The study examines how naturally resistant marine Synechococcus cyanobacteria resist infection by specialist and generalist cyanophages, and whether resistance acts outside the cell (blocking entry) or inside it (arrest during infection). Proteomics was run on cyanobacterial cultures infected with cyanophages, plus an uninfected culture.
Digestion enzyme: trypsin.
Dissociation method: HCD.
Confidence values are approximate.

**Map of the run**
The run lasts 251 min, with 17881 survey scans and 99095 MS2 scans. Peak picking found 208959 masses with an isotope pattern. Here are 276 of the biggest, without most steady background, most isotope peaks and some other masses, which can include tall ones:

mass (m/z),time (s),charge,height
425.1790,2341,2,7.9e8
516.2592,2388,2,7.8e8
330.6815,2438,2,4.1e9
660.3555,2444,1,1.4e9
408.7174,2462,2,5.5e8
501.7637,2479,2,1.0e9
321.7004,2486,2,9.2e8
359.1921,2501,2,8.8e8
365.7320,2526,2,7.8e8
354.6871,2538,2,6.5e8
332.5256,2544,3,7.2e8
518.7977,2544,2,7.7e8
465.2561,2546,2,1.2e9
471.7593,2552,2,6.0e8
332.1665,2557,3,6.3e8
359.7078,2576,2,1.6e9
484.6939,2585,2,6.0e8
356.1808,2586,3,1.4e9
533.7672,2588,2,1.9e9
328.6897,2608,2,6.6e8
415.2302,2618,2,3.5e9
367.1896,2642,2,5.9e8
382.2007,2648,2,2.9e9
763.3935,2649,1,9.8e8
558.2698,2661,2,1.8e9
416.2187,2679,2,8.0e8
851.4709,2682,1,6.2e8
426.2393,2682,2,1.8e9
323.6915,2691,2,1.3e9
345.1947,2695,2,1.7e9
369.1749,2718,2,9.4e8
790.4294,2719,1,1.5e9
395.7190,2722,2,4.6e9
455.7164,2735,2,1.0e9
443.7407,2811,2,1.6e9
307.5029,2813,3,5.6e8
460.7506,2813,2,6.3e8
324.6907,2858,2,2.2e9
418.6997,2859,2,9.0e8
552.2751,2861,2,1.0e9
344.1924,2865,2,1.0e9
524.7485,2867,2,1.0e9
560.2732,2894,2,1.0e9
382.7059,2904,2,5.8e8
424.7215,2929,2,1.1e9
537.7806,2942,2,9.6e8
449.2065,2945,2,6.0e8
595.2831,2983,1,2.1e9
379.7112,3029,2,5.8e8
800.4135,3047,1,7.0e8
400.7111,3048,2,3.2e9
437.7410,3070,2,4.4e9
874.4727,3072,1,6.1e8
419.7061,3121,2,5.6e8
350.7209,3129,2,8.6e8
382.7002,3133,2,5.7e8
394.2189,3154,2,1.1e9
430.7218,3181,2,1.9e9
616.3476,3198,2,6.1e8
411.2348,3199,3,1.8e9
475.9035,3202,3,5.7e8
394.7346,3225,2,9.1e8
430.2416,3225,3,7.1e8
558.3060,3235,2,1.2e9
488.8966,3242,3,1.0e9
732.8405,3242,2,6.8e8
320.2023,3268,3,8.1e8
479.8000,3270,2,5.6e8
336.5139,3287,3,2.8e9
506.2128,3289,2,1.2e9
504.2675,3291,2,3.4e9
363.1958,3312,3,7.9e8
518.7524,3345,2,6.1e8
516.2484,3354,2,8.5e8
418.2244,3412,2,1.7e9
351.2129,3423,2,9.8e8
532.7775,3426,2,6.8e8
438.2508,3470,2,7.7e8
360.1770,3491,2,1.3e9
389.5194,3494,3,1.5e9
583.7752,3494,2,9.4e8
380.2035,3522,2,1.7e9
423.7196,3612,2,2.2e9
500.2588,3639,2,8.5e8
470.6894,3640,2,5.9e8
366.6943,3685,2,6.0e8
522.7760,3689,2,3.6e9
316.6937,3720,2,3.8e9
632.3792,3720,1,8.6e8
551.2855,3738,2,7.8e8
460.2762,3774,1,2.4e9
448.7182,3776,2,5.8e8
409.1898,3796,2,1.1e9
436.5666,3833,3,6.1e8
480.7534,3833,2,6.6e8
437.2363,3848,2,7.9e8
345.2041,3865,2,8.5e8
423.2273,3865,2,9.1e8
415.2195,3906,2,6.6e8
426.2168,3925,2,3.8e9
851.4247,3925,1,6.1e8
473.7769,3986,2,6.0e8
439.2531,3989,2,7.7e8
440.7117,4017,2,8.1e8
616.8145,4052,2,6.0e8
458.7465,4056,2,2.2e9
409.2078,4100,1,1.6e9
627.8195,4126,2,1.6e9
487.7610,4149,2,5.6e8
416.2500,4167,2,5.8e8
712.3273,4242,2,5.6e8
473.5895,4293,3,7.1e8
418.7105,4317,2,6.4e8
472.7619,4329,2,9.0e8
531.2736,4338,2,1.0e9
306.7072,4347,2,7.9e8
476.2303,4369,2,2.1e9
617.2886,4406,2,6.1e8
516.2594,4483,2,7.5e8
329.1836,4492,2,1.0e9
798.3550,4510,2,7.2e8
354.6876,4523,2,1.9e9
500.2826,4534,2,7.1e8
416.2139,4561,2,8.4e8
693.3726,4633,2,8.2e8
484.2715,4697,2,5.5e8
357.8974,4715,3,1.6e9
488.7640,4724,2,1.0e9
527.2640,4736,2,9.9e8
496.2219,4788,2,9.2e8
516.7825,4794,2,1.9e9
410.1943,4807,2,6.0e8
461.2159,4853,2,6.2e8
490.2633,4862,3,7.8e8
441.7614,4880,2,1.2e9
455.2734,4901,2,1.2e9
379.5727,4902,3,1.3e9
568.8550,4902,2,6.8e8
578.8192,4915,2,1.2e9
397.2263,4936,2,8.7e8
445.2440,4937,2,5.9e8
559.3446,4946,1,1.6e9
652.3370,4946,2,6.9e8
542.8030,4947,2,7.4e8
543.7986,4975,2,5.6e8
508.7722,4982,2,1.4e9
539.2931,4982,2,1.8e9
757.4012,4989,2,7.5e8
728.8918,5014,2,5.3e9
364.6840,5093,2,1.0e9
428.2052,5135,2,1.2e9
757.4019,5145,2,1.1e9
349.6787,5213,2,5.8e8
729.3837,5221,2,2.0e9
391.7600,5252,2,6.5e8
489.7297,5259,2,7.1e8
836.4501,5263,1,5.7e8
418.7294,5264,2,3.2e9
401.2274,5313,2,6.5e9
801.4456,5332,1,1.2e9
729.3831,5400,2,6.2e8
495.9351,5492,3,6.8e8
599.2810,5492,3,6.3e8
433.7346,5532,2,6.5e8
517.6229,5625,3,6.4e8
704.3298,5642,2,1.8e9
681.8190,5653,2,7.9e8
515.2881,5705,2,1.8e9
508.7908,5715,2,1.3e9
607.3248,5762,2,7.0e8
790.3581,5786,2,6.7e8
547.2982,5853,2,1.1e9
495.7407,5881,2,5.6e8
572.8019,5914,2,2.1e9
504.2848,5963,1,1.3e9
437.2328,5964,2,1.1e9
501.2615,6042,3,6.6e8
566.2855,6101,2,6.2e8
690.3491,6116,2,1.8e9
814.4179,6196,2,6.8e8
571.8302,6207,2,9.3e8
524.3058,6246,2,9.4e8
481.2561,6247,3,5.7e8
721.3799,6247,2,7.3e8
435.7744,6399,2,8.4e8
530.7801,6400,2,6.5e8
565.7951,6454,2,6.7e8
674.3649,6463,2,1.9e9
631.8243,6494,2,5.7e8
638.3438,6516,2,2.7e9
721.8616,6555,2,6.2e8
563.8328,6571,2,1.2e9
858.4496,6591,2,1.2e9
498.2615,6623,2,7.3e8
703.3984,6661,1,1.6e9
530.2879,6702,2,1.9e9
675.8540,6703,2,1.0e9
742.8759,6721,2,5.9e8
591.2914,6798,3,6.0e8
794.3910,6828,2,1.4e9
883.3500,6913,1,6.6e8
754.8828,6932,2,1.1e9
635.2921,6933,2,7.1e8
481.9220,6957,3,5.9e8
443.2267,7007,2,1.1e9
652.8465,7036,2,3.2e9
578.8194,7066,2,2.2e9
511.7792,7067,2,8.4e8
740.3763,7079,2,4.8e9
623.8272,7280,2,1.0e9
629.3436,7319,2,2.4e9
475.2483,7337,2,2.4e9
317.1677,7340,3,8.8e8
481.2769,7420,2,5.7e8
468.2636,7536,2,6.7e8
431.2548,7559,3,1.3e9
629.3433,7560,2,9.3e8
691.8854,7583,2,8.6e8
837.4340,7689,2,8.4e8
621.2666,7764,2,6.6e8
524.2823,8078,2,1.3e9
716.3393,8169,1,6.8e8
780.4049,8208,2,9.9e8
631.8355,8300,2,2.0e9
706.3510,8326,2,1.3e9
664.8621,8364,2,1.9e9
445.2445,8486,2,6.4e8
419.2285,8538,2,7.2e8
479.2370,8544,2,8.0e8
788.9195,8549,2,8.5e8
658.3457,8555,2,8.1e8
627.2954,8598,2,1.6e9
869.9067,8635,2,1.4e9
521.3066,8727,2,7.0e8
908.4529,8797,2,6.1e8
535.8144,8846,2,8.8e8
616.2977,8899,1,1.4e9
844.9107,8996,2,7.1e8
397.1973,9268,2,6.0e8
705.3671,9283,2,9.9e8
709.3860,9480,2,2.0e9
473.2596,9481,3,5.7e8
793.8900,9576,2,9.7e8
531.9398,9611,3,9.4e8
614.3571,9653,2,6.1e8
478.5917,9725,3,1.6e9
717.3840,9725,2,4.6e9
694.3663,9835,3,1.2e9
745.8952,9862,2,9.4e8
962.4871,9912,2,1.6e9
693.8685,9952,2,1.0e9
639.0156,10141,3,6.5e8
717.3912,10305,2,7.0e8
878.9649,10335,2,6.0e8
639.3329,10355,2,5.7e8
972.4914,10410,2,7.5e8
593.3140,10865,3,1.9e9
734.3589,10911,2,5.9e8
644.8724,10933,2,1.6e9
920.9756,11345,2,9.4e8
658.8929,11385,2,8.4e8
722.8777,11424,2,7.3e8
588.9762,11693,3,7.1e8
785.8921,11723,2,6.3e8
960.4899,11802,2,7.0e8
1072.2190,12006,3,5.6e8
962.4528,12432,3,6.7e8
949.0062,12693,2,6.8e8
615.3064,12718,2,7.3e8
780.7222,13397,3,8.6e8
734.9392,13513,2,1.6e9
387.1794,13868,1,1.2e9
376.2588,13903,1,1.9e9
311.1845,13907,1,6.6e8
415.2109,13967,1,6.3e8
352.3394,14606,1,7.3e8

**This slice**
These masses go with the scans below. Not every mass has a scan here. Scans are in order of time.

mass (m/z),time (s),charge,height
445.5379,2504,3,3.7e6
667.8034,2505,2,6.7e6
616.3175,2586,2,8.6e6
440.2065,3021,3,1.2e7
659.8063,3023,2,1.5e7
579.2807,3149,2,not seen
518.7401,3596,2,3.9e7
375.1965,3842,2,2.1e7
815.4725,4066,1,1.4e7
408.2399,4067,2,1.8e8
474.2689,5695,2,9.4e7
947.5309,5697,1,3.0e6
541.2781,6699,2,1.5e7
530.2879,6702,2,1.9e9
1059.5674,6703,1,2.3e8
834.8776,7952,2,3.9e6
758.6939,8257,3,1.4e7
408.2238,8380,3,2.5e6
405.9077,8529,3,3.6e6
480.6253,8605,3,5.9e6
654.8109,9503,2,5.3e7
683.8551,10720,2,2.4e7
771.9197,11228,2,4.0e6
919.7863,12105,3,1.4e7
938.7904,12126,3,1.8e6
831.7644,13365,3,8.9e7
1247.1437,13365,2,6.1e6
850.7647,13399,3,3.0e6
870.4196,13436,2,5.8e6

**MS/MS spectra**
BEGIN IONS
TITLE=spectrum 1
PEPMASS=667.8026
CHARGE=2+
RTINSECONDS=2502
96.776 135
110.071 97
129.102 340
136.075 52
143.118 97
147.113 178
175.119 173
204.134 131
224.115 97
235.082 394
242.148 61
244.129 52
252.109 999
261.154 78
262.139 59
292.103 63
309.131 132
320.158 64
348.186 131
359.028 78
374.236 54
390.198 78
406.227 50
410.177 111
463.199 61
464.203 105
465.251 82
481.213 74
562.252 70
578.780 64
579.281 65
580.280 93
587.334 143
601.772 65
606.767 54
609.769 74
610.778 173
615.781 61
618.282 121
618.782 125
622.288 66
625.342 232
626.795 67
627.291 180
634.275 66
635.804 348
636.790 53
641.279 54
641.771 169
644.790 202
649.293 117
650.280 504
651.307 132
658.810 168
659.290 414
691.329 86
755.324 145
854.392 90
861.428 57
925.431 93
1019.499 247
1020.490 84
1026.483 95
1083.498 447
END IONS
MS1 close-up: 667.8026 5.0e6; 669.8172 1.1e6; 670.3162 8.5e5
Assignment: NHGTAVTSSM(+15.99)ADK, 0.99
Ions assigned: 147.113 y1 +K, 262.139 y2 +D, 755.324 y7, 854.392 y8 +V, 925.431 y9 +A, 1026.483 y10 +T, 1083.498 y11 +G, 610.778 y12(2+) +H, 252.109 b2 +NH, 309.131 b3 +G, 410.177 b4 +T, 481.213 b5 +A, 580.280 b6 +V, 129.102 y1-H2O, 244.129 y2-H2O, 691.329 y7-CH4SO, 861.428 y9-CH4SO, 1019.499 y11-CH4SO, 578.780 y12-CH4SO(2+), 601.772 y12-H2O(2+), 235.082 b2-NH3, 292.103 b3-NH3, 463.199 b5-H2O, 224.115 a2, 635.804 parent-CH4SO(2+), 659.290 parent-NH3(2+), 110.071 H immonium, 579.281 y12-CH4SO(2+) isotope

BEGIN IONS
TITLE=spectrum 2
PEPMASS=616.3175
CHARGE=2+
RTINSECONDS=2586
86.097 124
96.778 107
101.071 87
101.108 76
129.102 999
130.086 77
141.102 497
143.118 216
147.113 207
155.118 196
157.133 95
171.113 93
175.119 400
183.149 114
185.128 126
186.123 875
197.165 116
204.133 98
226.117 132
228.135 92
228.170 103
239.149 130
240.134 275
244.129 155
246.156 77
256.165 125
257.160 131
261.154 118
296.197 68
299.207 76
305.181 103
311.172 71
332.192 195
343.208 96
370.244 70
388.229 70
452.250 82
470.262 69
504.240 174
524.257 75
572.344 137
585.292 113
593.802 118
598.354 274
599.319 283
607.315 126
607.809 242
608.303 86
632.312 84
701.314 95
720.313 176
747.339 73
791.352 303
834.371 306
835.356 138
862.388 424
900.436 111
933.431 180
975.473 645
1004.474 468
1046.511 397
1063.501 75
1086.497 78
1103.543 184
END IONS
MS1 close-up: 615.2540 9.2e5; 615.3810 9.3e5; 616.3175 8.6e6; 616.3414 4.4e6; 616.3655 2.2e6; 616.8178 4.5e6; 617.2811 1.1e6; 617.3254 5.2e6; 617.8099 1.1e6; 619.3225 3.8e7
Assignment: (+57.02)-KALAATDGDANK, 0.75; alternatively K(+57.02)ALAATDGDANK, 0.15
Too few site-determining ions to place the modification firmly.
Ions assigned under the best match: 147.113 y1 +K, 261.154 y2 +N, 332.192 y3 +A, 504.240 y5 +GD, 720.313 y7 +TD, 791.352 y8 +A, 862.388 y9 +A, 975.473 y10 +L, 1046.511 y11 +A, 186.123 b1 +(+57.02)-K, 257.160 b2 +A, 370.244 b3 +L, 900.436 b9, 129.102 y1-H2O, 130.086 y1-NH3, 244.129 y2-NH3, 239.149 b2-H2O, 240.134 b2-NH3, 607.315 parent-H2O(2+), 607.809 parent-NH3(2+), 157.133 int AL-CO, 185.128 int AL, 256.165 int ALA, 86.097 L/I immonium, 101.108 K immonium

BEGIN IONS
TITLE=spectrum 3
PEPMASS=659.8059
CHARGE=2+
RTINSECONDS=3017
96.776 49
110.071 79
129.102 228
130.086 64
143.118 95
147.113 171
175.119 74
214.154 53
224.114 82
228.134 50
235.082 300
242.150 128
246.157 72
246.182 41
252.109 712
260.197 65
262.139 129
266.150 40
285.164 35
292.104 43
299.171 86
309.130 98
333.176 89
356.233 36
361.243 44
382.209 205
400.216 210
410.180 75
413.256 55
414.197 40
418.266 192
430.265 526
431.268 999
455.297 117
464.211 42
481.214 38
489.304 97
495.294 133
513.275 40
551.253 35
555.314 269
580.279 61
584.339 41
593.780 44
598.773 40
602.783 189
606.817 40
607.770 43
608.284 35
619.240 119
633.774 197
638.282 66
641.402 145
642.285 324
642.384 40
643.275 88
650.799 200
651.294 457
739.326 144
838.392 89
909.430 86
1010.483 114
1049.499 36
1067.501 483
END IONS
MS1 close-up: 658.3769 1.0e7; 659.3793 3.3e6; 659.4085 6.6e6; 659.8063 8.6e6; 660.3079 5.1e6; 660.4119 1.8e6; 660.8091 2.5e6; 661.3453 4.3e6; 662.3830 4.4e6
Relative to scan 1, this peptide measures about 15.99 Da lighter. Shared peaks include scan 1's b2, b3, b4, b5, b6, y1 and y2. Shifted by that mass: that scan's y7 to 739.326, y8 to 838.392, y9 to 909.430, y10 to 1010.483, y11 to 1067.501.
Assignment: NHGTAVTSSMADK, 0.99
Ions assigned: 147.113 y1 +K, 262.139 y2 +D, 333.176 y3 +A, 464.211 y4 +M, 551.253 y5 +S, 638.282 y6 +S, 739.326 y7 +T, 838.392 y8 +V, 909.430 y9 +A, 1010.483 y10 +T, 1067.501 y11 +G, 602.783 y12(2+) +H, 252.109 b2 +NH, 309.130 b3 +G, 410.180 b4 +T, 481.214 b5 +A, 580.279 b6 +V, 129.102 y1-H2O, 130.086 y1-NH3, 1049.499 y11-H2O, 593.780 y12-H2O(2+), 235.082 b2-NH3, 292.104 b3-NH3, 224.114 a2, 650.799 parent-H2O(2+), 651.294 parent-NH3(2+), 110.071 H immonium

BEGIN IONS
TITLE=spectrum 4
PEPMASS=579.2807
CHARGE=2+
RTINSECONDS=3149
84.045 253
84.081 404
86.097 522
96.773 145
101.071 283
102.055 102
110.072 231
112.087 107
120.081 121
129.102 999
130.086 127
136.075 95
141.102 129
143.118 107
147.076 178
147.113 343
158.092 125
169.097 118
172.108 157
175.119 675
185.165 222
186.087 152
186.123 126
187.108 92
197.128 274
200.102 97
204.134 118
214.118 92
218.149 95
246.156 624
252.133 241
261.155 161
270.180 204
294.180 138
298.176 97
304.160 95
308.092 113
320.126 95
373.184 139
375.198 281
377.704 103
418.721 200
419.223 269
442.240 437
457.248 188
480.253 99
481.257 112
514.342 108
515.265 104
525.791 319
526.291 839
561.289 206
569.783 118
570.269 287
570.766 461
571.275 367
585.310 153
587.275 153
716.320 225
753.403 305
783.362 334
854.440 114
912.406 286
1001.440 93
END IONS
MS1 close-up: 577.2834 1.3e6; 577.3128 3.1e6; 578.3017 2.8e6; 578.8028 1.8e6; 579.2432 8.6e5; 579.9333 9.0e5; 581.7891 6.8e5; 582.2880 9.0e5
Assignment: RLGDEPDEAR, 0.99
Ions assigned: 175.119 y1 +R, 246.156 y2 +A, 375.198 y3 +E, 587.275 y5 +PD, 716.320 y6 +E, 442.240 b4, 783.362 b7 +EPD, 912.406 b8 +E, 158.092 y1-NH3, 570.269 parent-H2O(2+), 570.766 parent-NH3(2+), 84.045 E-H2O immonium, 86.097 L/I immonium, 102.055 E immonium, 112.087 R-NH3 immonium

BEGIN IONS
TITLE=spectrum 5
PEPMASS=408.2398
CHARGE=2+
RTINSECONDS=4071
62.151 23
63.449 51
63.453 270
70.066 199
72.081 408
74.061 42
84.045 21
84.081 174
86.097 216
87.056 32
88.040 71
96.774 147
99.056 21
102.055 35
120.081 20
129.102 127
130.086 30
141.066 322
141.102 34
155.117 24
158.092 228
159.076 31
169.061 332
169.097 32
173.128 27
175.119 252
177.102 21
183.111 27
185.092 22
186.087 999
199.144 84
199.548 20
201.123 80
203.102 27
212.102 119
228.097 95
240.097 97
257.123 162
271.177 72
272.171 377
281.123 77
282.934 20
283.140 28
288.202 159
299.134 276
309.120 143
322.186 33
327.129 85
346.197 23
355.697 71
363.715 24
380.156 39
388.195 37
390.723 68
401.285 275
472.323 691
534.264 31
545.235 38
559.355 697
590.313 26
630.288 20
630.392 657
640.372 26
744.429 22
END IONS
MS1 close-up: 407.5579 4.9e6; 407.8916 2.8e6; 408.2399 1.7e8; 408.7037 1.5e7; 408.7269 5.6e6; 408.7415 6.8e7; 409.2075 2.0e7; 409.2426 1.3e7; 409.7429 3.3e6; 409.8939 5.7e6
Assignment: ANASAIIR, 0.99
Ions assigned: 175.119 y1 +R, 288.202 y2 +I, 401.285 y3 +I, 472.323 y4 +A, 559.355 y5 +S, 630.392 y6 +A, 744.429 y7 +N, 186.087 b2 +AN, 257.123 b3 +A, 271.177 y2-NH3, 363.715 y7-H2O(2+), 169.061 b2-NH3, 240.097 b3-NH3, 327.129 b4-NH3, 158.092 a2, 141.066 int AS-H2O, 159.076 int AS, 86.097 L/I immonium, 87.056 N immonium

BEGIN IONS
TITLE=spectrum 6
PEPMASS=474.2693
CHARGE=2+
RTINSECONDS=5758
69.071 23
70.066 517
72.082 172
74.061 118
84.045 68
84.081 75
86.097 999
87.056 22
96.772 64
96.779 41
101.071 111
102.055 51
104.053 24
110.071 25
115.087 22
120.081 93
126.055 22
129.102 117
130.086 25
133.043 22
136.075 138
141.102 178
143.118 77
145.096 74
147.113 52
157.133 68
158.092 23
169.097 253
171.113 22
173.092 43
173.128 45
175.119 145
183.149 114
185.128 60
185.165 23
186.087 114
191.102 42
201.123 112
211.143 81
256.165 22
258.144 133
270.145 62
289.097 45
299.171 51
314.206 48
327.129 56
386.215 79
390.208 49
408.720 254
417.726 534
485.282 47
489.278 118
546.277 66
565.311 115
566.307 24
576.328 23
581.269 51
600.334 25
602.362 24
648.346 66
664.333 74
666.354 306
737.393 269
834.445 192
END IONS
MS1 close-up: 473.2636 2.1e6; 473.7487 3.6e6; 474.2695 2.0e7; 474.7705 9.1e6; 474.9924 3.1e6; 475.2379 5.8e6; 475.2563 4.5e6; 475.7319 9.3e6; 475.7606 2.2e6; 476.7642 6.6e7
Assignment: IPATGYGIR, 0.99
Ions assigned: 175.119 y1 +R, 565.311 y5, 666.354 y6 +T, 737.393 y7 +A, 834.445 y8 +P, 417.726 y8(2+), 211.143 b2 +IP, 158.092 y1-NH3, 648.346 y6-H2O, 408.720 y8-H2O(2+), 183.149 a2, 141.102 int PA-CO, 143.118 int GI-CO, 145.096 int AT-CO, 169.097 int PA, 171.113 int GI, 173.092 int AT, 270.145 int PAT, 70.066 P immonium, 74.061 T immonium, 86.097 L/I immonium, 136.075 Y immonium

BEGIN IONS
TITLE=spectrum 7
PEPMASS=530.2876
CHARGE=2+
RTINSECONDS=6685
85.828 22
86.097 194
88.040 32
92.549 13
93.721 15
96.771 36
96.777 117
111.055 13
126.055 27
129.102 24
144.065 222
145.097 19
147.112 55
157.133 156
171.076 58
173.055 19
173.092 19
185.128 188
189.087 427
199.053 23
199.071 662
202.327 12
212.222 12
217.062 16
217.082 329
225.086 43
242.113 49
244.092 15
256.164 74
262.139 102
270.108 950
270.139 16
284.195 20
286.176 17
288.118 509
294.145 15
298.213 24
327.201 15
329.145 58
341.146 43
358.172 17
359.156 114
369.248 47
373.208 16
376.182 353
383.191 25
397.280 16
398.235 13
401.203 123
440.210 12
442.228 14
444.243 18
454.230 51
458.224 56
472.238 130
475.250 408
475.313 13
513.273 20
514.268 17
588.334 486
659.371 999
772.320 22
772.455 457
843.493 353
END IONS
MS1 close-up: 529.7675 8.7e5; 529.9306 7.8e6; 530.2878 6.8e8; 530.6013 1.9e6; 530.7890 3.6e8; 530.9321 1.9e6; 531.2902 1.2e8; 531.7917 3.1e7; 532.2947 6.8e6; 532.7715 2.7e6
Assignment: DTALAIVNDK, 0.99
Ions assigned: 147.112 y1 +K, 262.139 y2 +D, 376.182 y3 +N, 475.250 y4 +V, 588.334 y5 +I, 659.371 y6 +A, 772.455 y7 +L, 843.493 y8 +A, 217.082 b2 +DT, 288.118 b3 +A, 401.203 b4 +L, 472.238 b5 +A, 129.102 y1-H2O, 358.172 y3-H2O, 359.156 y3-NH3, 458.224 y4-NH3, 199.071 b2-H2O, 270.108 b3-H2O, 383.191 b4-H2O, 454.230 b5-H2O, 88.040 a1, 189.087 a2, 373.208 a4, 444.243 a5, 145.097 int TA-CO, 157.133 int AL-CO, 173.092 int TA, 185.128 int AL, 256.164 int ALA, 284.195 int AIV, 286.176 int TAL, 298.213 int LAI, 327.201 int IVN, 329.145 int VND, 369.248 int ALAI, 397.280 int LAIV, 442.228 int IVND, 86.097 L/I immonium

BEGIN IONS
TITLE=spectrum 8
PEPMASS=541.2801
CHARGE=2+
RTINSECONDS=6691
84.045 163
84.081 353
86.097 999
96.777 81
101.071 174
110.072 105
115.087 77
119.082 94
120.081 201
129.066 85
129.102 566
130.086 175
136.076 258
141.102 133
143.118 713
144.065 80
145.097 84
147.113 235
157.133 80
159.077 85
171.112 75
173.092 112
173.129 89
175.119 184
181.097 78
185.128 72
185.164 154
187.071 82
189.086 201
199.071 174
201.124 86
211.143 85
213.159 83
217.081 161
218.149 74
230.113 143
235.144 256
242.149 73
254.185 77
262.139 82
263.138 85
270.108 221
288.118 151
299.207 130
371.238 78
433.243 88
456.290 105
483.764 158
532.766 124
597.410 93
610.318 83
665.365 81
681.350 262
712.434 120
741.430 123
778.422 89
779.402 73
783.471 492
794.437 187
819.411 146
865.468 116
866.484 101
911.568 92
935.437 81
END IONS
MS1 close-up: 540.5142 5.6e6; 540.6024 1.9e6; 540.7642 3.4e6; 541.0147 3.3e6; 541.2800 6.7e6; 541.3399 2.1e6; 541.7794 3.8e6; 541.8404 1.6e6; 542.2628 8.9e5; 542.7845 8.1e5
Against scan 7, this peptide measures about 21.98 Da heavier. The peaks in common include that scan's b2, b3 and y1. Shifted by that mass: that scan's y5 to 610.318, y6 to 681.350, y7 to 794.437, y8 to 865.468.
Assignment: DTALAIVNDK and a sodium ion in place of a proton (+21.982 Da), position not fixed by the fragments, 0.90
Ions assigned: 147.113 y1 +K, 610.318 y5, 681.350 y6 +A, 794.437 y7 +L, 865.468 y8 +A, 433.243 y8(2+), 483.764 y9(2+) +T, 217.081 b2 +DT, 288.118 b3 +A, 935.437 b9, 129.102 y1-H2O, 130.086 y1-NH3, 199.071 b2-H2O, 270.108 b3-H2O, 189.086 a2, 532.766 parent-NH3(2+), 84.081 K-NH3 immonium, 86.097 L/I immonium

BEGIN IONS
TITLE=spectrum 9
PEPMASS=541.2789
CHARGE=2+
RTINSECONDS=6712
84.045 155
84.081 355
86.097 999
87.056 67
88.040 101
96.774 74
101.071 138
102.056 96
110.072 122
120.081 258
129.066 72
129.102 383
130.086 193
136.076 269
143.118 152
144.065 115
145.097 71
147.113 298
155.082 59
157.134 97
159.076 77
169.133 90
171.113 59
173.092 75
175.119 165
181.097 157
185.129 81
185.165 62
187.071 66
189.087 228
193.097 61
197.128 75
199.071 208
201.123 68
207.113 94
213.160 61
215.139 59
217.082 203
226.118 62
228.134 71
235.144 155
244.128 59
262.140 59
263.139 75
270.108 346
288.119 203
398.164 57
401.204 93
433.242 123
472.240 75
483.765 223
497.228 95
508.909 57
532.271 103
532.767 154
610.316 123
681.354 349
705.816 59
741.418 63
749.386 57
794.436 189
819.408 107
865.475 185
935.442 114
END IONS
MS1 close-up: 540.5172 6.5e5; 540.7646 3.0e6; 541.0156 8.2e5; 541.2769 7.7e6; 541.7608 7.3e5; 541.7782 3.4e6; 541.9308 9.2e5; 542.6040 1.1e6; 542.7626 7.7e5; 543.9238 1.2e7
Same precursor as scan 8 and at about the same time. Shared peaks include that scan's b9, y1, y5, y6, y7, y8, y8(2+) and y9(2+).
Assignment: DTALAIVNDK with a sodium ion in place of a proton (+21.982 Da) (unlocalised), 0.90
Ions assigned: 147.113 y1 +K, 398.164 y3 +ND(+21.98), 497.228 y4 +V, 610.316 y5 +I, 681.354 y6 +A, 794.436 y7 +L, 865.475 y8 +A, 433.242 y8(2+), 483.765 y9(2+) +T, 217.082 b2 +DT, 288.119 b3 +A, 401.204 b4 +L, 472.240 b5 +A, 935.442 b9, 129.102 y1-H2O, 130.086 y1-NH3, 199.071 b2-H2O, 270.108 b3-H2O, 88.040 a1, 189.087 a2, 532.271 parent-H2O(2+), 532.767 parent-NH3(2+), 145.097 int TA-CO, 155.082 int TA-H2O, 157.134 int AL-CO, 173.092 int TA, 185.129 int AL, 185.165 int IV-CO, 213.160 int IV, 84.081 K-NH3 immonium, 86.097 L/I immonium, 87.056 N immonium

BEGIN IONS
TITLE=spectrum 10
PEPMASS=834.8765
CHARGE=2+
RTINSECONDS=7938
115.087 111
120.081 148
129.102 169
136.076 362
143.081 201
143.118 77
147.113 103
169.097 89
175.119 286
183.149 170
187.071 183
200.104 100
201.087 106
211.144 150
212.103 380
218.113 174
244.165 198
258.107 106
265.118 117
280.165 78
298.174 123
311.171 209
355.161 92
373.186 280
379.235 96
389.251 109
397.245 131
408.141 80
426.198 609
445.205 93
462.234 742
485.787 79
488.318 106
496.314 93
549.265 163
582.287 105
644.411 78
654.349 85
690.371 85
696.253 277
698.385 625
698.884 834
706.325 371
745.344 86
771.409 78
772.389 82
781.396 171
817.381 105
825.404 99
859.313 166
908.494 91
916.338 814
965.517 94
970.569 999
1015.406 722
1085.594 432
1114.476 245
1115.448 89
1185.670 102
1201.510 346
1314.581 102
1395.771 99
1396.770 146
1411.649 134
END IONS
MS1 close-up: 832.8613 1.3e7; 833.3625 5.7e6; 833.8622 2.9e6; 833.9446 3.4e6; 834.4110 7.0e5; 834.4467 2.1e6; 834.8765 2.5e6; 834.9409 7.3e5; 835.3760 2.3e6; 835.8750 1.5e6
Assignment: GEAPLSVVGYGC(+57.02)GSC(+57.02)R, 0.99
Ions assigned: 175.119 y1 +R, 696.253 y6, 859.313 y7 +Y, 916.338 y8 +G, 1015.406 y9 +V, 1114.476 y10 +V, 1201.510 y11 +S, 1314.581 y12 +L, 1411.649 y13 +P, 706.325 y13(2+), 187.071 b2 +GE, 258.107 b3 +A, 355.161 b4 +P, 654.349 b7 +LSV, 280.165 int PLS-H2O, 298.174 int PLS, 397.245 int PLSV, 496.314 int PLSVV, 136.076 Y immonium

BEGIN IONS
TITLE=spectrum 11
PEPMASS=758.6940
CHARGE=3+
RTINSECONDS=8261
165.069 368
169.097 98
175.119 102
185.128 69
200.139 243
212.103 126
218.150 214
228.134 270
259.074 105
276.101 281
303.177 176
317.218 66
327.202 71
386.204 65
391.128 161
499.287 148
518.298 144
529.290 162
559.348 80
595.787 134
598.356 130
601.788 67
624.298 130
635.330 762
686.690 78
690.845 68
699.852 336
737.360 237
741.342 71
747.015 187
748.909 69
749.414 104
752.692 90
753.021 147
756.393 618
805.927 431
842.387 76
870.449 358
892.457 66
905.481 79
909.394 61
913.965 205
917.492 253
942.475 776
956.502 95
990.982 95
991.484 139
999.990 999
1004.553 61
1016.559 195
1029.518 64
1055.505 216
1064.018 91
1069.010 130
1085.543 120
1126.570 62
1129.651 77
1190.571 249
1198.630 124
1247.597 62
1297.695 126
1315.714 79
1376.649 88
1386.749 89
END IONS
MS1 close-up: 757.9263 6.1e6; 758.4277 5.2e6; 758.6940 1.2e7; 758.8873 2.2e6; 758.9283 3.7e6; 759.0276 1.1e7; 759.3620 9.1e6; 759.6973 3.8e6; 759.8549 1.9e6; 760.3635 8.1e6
Assignment: M(+15.99)QDGSEVLEPDENRLLEQR, 0.99
Ions assigned: 175.119 y1 +R, 303.177 y2 +Q, 529.290 y8(2+), 635.330 y10(2+) +PD, 699.852 y11(2+) +E, 756.393 y12(2+) +L, 805.927 y13(2+) +V, 870.449 y14(2+) +E, 913.965 y15(2+) +S, 942.475 y16(2+) +G, 999.990 y17(2+) +D, 1064.018 y18(2+) +Q, 276.101 b2 +M(+15.99)Q, 391.128 b3 +D, 690.845 y11-H2O(2+), 990.982 y17-H2O(2+), 991.484 y17-NH3(2+), 1055.505 y18-NH3(2+), 212.103 b2-CH4SO, 259.074 b2-NH3, 737.360 parent-CH4SO(3+), 752.692 parent-H2O(3+), 753.021 parent-NH3(3+)

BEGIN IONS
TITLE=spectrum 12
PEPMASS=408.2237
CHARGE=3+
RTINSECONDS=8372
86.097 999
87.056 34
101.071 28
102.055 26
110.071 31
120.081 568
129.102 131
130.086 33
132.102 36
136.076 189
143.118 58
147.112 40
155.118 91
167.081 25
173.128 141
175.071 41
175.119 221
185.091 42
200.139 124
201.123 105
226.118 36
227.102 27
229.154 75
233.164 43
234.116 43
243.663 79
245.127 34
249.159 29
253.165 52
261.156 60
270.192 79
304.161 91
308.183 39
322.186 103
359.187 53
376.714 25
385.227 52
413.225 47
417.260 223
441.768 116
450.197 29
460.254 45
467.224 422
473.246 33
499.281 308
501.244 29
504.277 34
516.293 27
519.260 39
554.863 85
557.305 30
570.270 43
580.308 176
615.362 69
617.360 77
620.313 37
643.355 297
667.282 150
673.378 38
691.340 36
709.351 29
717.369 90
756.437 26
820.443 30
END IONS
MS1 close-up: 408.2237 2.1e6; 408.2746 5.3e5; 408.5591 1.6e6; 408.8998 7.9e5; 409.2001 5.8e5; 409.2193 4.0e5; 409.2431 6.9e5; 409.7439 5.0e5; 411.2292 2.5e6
Assignment: LRFPEIYER, 0.99
Ions assigned: 175.119 y1 +R, 304.161 y2 +E, 467.224 y3 +Y, 234.116 y3(2+), 580.308 y4 +I, 709.351 y5 +E, 270.192 b2 +LR, 417.260 b3 +F, 643.355 b5 +PE, 756.437 b6 +I, 460.254 b7(2+) +Y, 450.197 y3-NH3, 691.340 y5-H2O, 253.165 b2-NH3, 615.362 a5, 227.102 int PE, 245.127 int FP, 86.097 L/I immonium, 102.055 E immonium, 120.081 F immonium, 136.076 Y immonium

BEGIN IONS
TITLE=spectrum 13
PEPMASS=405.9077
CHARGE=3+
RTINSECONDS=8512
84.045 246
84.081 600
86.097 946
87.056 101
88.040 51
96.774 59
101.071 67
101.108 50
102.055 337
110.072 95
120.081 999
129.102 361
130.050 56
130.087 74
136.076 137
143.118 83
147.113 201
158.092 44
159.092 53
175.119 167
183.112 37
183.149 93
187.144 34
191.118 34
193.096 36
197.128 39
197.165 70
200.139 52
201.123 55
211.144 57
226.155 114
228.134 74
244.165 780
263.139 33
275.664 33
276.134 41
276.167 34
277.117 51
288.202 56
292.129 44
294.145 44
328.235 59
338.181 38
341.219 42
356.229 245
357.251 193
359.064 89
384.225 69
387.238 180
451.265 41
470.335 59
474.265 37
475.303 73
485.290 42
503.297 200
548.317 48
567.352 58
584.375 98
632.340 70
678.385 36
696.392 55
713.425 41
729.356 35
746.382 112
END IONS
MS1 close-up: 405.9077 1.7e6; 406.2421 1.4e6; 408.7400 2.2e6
Assignment: KVGAFENLLPK, 0.99
Ions assigned: 147.113 y1 +K, 244.165 y2 +P, 357.251 y3 +L, 470.335 y4 +L, 584.375 y5 +N, 713.425 y6 +E, 356.229 b4, 503.297 b5 +F, 632.340 b6 +E, 746.382 b7 +N, 129.102 y1-H2O, 130.087 y1-NH3, 226.155 y2-H2O, 567.352 y5-NH3, 696.392 y6-NH3, 211.144 b2-NH3, 485.290 b5-H2O, 729.356 b7-NH3, 101.108 a1, 328.235 a4, 475.303 a5, 200.139 int NL-CO, 228.134 int NL, 276.134 int GAF, 277.117 int FE, 341.219 int NLL, 84.045 E-H2O immonium, 84.081 K-NH3 immonium, 86.097 L/I immonium, 87.056 N immonium, 102.055 E immonium, 120.081 F immonium

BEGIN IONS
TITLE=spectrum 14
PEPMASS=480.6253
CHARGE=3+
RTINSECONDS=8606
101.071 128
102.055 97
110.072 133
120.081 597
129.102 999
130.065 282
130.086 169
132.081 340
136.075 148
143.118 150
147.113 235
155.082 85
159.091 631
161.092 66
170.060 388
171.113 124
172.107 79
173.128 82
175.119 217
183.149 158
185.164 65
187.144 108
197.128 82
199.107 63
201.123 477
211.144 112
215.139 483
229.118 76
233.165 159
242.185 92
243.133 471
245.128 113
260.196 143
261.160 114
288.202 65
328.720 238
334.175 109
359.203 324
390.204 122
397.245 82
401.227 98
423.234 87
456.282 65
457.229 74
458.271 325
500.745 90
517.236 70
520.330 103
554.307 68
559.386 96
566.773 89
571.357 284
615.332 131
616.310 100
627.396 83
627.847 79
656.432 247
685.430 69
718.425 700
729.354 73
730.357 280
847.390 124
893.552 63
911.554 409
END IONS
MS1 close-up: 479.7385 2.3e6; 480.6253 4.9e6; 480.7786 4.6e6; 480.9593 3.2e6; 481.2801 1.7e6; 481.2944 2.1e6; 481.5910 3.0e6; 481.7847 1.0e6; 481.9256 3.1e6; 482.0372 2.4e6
Assignment: WTLKPGTPTVVLK, 0.99
Ions assigned: 147.113 y1 +K, 260.196 y2 +L, 559.386 y5 +TVV, 656.432 y6 +P, 328.720 y6(2+), 911.554 y9 +PGT, 456.282 y9(2+), 520.330 y10(2+) +K, 627.396 y12(2+) +TL, 129.102 y1-H2O, 130.086 y1-NH3, 242.185 y2-H2O, 893.552 y9-H2O, 159.091 W immonium

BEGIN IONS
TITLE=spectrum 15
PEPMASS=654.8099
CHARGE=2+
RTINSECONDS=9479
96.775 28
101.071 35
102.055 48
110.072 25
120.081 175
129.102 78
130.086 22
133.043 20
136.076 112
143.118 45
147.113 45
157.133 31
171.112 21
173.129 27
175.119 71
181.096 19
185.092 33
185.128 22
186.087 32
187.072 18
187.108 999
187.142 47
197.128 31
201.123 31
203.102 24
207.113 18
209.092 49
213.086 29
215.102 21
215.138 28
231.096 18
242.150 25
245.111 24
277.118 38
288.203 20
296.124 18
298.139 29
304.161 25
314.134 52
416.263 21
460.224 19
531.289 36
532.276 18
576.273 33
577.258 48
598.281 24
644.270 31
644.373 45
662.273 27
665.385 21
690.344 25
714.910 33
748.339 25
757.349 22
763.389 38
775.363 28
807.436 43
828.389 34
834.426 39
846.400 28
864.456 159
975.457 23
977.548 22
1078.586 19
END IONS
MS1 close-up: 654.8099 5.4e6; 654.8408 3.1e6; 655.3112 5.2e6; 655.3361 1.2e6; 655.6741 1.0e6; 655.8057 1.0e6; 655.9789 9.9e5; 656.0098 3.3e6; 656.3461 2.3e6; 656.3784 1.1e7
Assignment: LGTDAGM(+15.99)LAFEPA, 0.75; alternatively another sequence or form, 0.25
Ions assigned: 187.108 y2 +PA, 171.112 b2 +LG, 662.273 b7, 775.363 b8 +L, 846.400 b9 +A, 298.139 y3-H2O, 598.281 b7-CH4SO, 644.270 b7-H2O, 757.349 b8-H2O, 828.389 b9-H2O, 975.457 b10-H2O, 143.118 a2, 157.133 int LA-CO, 185.128 int LA, 187.072 int DA, 277.118 int FE, 102.055 E immonium, 120.081 F immonium

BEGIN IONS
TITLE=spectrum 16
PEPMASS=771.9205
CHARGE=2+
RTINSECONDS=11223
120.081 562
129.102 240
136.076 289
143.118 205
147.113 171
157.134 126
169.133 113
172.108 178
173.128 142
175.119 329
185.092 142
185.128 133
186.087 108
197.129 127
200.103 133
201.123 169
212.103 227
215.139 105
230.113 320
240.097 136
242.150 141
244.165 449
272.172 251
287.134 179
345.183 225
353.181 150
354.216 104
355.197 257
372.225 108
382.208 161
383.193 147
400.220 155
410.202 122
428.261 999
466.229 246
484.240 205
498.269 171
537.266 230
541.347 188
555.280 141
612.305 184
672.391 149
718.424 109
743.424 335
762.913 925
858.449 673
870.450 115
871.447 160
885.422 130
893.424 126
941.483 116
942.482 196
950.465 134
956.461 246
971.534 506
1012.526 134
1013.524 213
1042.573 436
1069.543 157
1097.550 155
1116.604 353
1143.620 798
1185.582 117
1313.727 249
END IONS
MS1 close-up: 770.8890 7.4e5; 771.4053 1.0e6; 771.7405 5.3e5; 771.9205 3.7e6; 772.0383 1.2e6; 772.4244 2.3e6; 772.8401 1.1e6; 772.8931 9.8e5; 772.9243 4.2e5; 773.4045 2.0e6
Assignment: QTGITAIDAMIPVGR, 0.99
Ions assigned: 175.119 y1 +R, 428.261 y4 +PVG, 541.347 y5 +I, 672.391 y6 +M, 743.424 y7 +A, 858.449 y8 +D, 971.534 y9 +I, 1042.573 y10 +A, 1143.620 y11 +T, 1313.727 y13 +GI, 230.113 b2 +QT, 287.134 b3 +G, 400.220 b4 +I, 871.447 b9, 212.103 b2-H2O, 382.208 b4-H2O, 383.193 b4-NH3, 484.240 b5-NH3, 555.280 b6-NH3, 372.225 a4, 762.913 parent-H2O(2+), 157.134 int AI-CO, 169.133 int PV-CO, 185.128 int AI, 197.129 int PV, 215.139 int IT

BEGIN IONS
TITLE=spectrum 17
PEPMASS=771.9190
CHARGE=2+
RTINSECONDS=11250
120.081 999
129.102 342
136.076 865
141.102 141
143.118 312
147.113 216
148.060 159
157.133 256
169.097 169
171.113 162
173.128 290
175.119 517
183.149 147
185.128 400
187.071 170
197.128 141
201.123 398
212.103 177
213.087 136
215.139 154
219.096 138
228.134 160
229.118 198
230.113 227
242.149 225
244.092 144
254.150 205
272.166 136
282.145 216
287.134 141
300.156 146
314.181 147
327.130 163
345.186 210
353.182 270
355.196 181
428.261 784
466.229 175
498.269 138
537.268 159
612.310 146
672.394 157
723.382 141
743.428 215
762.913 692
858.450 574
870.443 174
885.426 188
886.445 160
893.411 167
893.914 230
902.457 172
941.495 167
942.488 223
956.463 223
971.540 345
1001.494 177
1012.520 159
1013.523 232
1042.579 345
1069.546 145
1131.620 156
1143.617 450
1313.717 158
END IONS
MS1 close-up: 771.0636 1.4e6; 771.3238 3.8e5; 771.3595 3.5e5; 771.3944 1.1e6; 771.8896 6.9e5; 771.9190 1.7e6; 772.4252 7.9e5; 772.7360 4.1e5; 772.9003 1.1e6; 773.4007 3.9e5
Same precursor as scan 16 and at about the same time. Shared peaks include that scan's y4, y6, y7, y8, y9, y10, y11 and y13.
Assignment: QTGITAIDAMIPVGR, 0.98
Ions assigned: 175.119 y1 +R, 428.261 y4 +PVG, 672.394 y6 +MI, 743.428 y7 +A, 858.450 y8 +D, 971.540 y9 +I, 1042.579 y10 +A, 1143.617 y11 +T, 1313.717 y13 +GI, 230.113 b2 +QT, 287.134 b3 +G, 314.181 y3-NH3, 212.103 b2-H2O, 213.087 b2-NH3, 762.913 parent-H2O(2+), 254.150 int PVG, 300.156 int AID

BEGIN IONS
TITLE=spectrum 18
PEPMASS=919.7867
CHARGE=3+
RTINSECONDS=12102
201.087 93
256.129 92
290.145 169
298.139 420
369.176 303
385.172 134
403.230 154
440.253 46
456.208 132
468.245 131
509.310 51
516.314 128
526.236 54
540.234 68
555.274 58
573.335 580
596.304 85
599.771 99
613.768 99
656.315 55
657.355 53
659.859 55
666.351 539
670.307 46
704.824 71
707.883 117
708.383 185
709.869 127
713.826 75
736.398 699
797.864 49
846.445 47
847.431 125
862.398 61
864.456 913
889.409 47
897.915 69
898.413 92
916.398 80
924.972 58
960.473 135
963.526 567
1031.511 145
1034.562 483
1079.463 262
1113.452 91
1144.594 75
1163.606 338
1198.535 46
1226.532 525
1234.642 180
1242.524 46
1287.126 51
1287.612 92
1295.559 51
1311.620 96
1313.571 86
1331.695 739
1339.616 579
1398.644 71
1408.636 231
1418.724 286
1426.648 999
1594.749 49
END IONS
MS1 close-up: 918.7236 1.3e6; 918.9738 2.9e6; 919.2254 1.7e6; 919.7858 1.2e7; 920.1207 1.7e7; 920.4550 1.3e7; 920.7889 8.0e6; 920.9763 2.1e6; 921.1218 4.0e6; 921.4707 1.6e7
Assignment: IAEDTDRDYFLSPAEAVQYGLIDR, 0.99
Ions assigned: 290.145 y2 +DR, 403.230 y3 +I, 516.314 y4 +L, 573.335 y5 +G, 736.398 y6 +Y, 864.456 y7 +Q, 963.526 y8 +V, 1034.562 y9 +A, 1163.606 y10 +E, 1234.642 y11 +A, 1331.695 y12 +P, 666.351 y12(2+), 1418.724 y13 +S, 709.869 y13(2+), 916.398 b8, 1079.463 b9 +Y, 540.234 b9(2+), 1226.532 b10 +F, 613.768 b10(2+), 1339.616 b11 +L, 670.307 b11(2+), 1426.648 b12 +S, 713.826 b12(2+), 1594.749 b14 +PA, 862.398 b15(2+) +E, 897.915 b16(2+) +A, 846.445 y7-H2O, 847.431 y7-NH3, 1408.636 b12-H2O, 704.824 b12-H2O(2+), 1198.535 a10, 1311.620 a11, 1398.644 a12, 201.087 int AE, 256.129 int SPA, 298.139 int PAE, 369.176 int PAEA, 385.172 int SPAE, 468.245 int PAEAV, 596.304 int PAEAVQ, 898.413 b16(2+) isotope

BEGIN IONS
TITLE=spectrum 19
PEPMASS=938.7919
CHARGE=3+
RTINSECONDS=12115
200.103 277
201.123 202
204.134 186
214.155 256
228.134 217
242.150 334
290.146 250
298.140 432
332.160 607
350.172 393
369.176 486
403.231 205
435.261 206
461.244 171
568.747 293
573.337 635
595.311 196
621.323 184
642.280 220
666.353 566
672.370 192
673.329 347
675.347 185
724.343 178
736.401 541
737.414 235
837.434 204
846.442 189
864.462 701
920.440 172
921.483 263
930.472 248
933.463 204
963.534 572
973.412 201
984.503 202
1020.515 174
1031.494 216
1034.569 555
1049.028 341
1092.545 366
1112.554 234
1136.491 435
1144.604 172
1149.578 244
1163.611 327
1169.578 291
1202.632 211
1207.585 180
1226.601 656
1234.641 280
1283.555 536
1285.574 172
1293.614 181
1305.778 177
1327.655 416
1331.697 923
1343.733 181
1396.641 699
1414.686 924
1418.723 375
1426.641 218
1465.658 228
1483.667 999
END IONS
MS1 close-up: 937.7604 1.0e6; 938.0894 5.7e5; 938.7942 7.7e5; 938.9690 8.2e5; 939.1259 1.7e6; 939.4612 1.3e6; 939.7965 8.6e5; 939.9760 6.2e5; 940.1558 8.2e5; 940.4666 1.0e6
Assignment: (+57.02)-IAEDTDRDYFLSPAEAVQYGLIDR, 0.45; alternatively another sequence or form, 0.55
Ions assigned: 290.146 y2 +DR, 403.231 y3 +I, 573.337 y5 +GL, 736.401 y6 +Y, 864.462 y7 +Q, 963.534 y8 +V, 1034.569 y9 +A, 1163.611 y10 +E, 1234.641 y11 +A, 1331.697 y12 +P, 666.353 y12(2+), 1418.723 y13 +S, 921.483 y16(2+) +YFL, 242.150 b2 +(+57.02)-IA, 973.412 b8, 1136.491 b9 +Y, 568.747 b9(2+), 1283.555 b10 +F, 642.280 b10(2+), 1396.641 b11 +L, 1483.667 b12 +S, 846.442 y7-H2O, 1465.658 b12-H2O, 214.155 a2, 201.123 int LS, 228.134 int VQ, 298.140 int PAE, 369.176 int PAEA

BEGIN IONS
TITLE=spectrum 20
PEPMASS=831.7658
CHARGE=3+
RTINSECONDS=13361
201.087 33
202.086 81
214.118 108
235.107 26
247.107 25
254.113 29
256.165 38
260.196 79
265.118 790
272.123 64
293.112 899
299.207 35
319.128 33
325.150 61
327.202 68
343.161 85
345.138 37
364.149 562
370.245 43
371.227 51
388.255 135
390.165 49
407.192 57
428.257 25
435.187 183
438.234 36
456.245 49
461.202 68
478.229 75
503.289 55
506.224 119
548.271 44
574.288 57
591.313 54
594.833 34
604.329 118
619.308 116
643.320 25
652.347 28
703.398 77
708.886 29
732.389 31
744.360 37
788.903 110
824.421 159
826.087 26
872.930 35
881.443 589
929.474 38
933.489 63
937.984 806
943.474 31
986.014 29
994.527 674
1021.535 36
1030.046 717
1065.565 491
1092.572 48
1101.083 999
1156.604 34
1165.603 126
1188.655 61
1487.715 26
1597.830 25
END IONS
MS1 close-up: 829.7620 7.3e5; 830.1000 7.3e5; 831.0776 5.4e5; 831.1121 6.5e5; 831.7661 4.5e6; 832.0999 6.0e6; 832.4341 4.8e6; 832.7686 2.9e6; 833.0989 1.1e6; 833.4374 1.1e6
Assignment: YEAAALLNAC(+57.02)LDRVTEVTDQLK, 0.90
Ions assigned: 260.196 y2 +LK, 388.255 y3 +Q, 604.329 y5 +TD, 703.398 y6 +V, 933.489 y8 +TE, 1188.655 y10 +RV, 594.833 y10(2+), 652.347 y11(2+) +D, 708.886 y12(2+) +L, 788.903 y13(2+) +C(+57.02), 824.421 y14(2+) +A, 881.443 y15(2+) +N, 937.984 y16(2+) +L, 994.527 y17(2+) +L, 1030.046 y18(2+) +A, 1065.565 y19(2+) +A, 1101.083 y20(2+) +A, 1165.603 y21(2+) +E, 293.112 b2 +YE, 364.149 b3 +A, 435.187 b4 +A, 506.224 b5 +A, 619.308 b6 +L, 732.389 b7 +L, 370.245 y3-H2O, 371.227 y3-NH3, 872.930 y15-NH3(2+), 929.474 y16-NH3(2+), 986.014 y17-NH3(2+), 1021.535 y18-NH3(2+), 1092.572 y20-NH3(2+), 1156.604 y21-H2O(2+), 265.118 a2, 407.192 a4, 478.229 a5, 591.313 a6, 826.087 parent-NH3(3+), 201.087 int EA, 214.118 int AAA, 254.113 int EAA-H2O, 256.165 int AAL, 272.123 int EAA, 327.202 int AAAL, 343.161 int EAAA, 345.138 int TDQ

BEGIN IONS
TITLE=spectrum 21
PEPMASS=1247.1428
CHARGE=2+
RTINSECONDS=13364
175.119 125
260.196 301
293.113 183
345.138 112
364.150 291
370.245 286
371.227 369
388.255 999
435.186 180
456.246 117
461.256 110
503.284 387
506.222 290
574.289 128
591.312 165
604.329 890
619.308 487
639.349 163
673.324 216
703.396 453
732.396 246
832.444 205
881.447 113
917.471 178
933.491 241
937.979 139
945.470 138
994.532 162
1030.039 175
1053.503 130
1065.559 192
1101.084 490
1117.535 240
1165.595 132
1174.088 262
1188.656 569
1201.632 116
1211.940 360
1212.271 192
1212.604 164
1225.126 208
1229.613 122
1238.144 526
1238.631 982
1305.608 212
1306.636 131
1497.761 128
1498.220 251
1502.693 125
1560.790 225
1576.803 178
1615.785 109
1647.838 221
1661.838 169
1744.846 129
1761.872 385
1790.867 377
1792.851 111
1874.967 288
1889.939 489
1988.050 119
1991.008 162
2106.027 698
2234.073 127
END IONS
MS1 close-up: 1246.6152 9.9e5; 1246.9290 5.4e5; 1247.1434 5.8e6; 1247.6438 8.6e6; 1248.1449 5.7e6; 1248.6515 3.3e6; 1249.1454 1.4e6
The same neutral mass as scan 20, at another charge and at about the same time. Recurring here: scan 20's y10, y15(2+), y16(2+), y17(2+), y18(2+), y19(2+), y20(2+) and y21(2+).
Assignment: YEAAALLNAC(+57.02)LDRVTEVTDQLK, 0.90
Ions assigned: 260.196 y2 +LK, 388.255 y3 +Q, 503.284 y4 +D, 604.329 y5 +T, 703.396 y6 +V, 832.444 y7 +E, 933.491 y8 +T, 1188.656 y10 +RV, 1576.803 y13 +C(+57.02)LD, 1647.838 y14 +A, 1761.872 y15 +N, 881.447 y15(2+), 1874.967 y16 +L, 937.979 y16(2+), 1988.050 y17 +L, 994.532 y17(2+), 1030.039 y18(2+) +A, 1065.559 y19(2+) +A, 1101.084 y20(2+) +A, 1165.595 y21(2+) +E, 293.113 b2 +YE, 364.150 b3 +A, 435.186 b4 +A, 506.222 b5 +A, 619.308 b6 +L, 732.396 b7 +L, 917.471 b9 +NA, 1305.608 b12 +C(+57.02)LD, 1560.790 b14 +RV, 1661.838 b15 +T, 1790.867 b16 +E, 1889.939 b17 +V, 945.470 b17(2+), 1991.008 b18 +T, 2106.027 b19 +D, 1053.503 b19(2+), 2234.073 b20 +Q, 1117.535 b20(2+), 1174.088 b21(2+) +L, 370.245 y3-H2O, 371.227 y3-NH3, 1744.846 y15-NH3, 591.312 a6, 1238.144 parent-H2O(2+), 1238.631 parent-NH3(2+), 345.138 int TDQ

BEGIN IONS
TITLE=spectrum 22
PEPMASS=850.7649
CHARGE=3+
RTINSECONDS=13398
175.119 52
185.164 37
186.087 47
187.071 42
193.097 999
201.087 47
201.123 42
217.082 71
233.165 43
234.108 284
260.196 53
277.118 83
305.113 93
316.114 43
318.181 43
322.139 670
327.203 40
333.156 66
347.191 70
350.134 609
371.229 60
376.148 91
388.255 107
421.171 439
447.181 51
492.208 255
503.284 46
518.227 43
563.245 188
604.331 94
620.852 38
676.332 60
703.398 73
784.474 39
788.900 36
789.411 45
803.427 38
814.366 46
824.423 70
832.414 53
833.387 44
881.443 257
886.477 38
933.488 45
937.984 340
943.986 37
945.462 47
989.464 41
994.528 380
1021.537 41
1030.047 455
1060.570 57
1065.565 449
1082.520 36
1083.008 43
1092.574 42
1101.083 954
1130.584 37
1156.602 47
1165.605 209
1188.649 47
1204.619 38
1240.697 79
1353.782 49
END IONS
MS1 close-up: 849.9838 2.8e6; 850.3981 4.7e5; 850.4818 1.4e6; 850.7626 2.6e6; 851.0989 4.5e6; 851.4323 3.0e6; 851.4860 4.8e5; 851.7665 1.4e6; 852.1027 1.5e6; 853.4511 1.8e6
Relative to scan 20, the neutral mass is about 57.00 Da heavier. Recurring here: scan 20's y14(2+), y15(2+), y16(2+), y17(2+), y18(2+), y19(2+), y20(2+) and y21(2+).
Assignment: (+57.02)-YEAAALLNAC(+57.02)LDRVTEVTDQLK, 0.85; alternatively another sequence or form, 0.15
Ions assigned: 260.196 y2 +LK, 388.255 y3 +Q, 503.284 y4 +D, 604.331 y5 +T, 703.398 y6 +V, 933.488 y8 +TE, 1188.649 y10 +RV, 788.900 y13(2+) +C(+57.02)LD, 824.423 y14(2+) +A, 881.443 y15(2+) +N, 937.984 y16(2+) +L, 994.528 y17(2+) +L, 1030.047 y18(2+) +A, 1065.565 y19(2+) +A, 1101.083 y20(2+) +A, 1165.605 y21(2+) +E, 350.134 b2 +(+57.02)-YE, 421.171 b3 +A, 492.208 b4 +A, 563.245 b5 +A, 676.332 b6 +L, 789.411 b7 +L, 371.229 y3-NH3, 1021.537 y18-NH3(2+), 1092.574 y20-NH3(2+), 1156.602 y21-H2O(2+), 193.097 a1, 322.139 a2, 186.087 int NA, 201.087 int EA, 201.123 int VT, 217.082 int TD, 327.203 int AAAL

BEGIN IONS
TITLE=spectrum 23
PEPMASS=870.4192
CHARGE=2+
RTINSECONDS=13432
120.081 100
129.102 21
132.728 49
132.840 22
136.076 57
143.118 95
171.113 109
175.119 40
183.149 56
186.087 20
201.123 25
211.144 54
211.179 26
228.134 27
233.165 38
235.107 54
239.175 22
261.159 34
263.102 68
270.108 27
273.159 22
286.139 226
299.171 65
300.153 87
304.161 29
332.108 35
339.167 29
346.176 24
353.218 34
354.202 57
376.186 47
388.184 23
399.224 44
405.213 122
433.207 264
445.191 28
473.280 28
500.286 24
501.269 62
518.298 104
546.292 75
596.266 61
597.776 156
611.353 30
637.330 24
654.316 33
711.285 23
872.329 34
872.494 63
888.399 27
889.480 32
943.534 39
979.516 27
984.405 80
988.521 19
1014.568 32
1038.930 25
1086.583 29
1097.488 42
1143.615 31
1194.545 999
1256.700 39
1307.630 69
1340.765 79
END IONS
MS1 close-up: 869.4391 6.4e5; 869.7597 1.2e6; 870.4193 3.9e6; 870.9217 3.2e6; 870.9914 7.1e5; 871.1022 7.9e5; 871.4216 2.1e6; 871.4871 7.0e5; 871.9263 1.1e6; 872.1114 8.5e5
Assignment: GIDFLPLIC(+57.02)DYEER, 0.99
Ions assigned: 175.119 y1 +R, 304.161 y2 +E, 596.266 y4 +YE, 984.405 y7 +IC(+57.02)D, 1097.488 y8 +L, 1194.545 y9 +P, 597.776 y9(2+), 654.316 y10(2+) +L, 171.113 b2 +GI, 286.139 b3 +D, 433.207 b4 +F, 546.292 b5 +L, 1307.630 b11, 143.118 a2, 405.213 a4, 518.298 a5, 183.149 int LP-CO, 211.144 int LP, 233.165 int FL-CO, 235.107 int DF-CO, 261.159 int FL, 263.102 int DF, 376.186 int IDF, 120.081 F immonium, 136.076 Y immonium

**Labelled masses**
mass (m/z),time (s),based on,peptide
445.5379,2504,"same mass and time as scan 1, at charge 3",NHGTAVTSSM(+15.99)ADK
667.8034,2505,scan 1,NHGTAVTSSM(+15.99)ADK
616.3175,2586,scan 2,(+57.02)-KALAATDGDANK (site uncertain)
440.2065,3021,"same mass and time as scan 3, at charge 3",NHGTAVTSSMADK
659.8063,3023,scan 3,NHGTAVTSSMADK
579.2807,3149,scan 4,RLGDEPDEAR
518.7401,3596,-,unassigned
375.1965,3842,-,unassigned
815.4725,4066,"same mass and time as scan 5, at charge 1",ANASAIIR
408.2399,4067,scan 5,ANASAIIR
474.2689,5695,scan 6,IPATGYGIR
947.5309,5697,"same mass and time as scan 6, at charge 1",IPATGYGIR
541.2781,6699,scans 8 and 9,"DTALAIVNDK, carrying a sodium ion in place of a proton (+21.982 Da) at an undetermined site"
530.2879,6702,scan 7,DTALAIVNDK
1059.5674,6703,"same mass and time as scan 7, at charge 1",DTALAIVNDK
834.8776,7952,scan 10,GEAPLSVVGYGC(+57.02)GSC(+57.02)R
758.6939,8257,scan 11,M(+15.99)QDGSEVLEPDENRLLEQR
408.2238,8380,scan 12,LRFPEIYER
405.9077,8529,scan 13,KVGAFENLLPK
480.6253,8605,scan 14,WTLKPGTPTVVLK
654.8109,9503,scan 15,LGTDAGM(+15.99)LAFEPA (uncertain)
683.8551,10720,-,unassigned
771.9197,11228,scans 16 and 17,QTGITAIDAMIPVGR
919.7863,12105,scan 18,IAEDTDRDYFLSPAEAVQYGLIDR
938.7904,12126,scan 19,(+57.02)-IAEDTDRDYFLSPAEAVQYGLIDR (only a guess)
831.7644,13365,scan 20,YEAAALLNAC(+57.02)LDRVTEVTDQLK
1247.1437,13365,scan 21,YEAAALLNAC(+57.02)LDRVTEVTDQLK
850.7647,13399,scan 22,(+57.02)-YEAAALLNAC(+57.02)LDRVTEVTDQLK
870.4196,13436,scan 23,GIDFLPLIC(+57.02)DYEER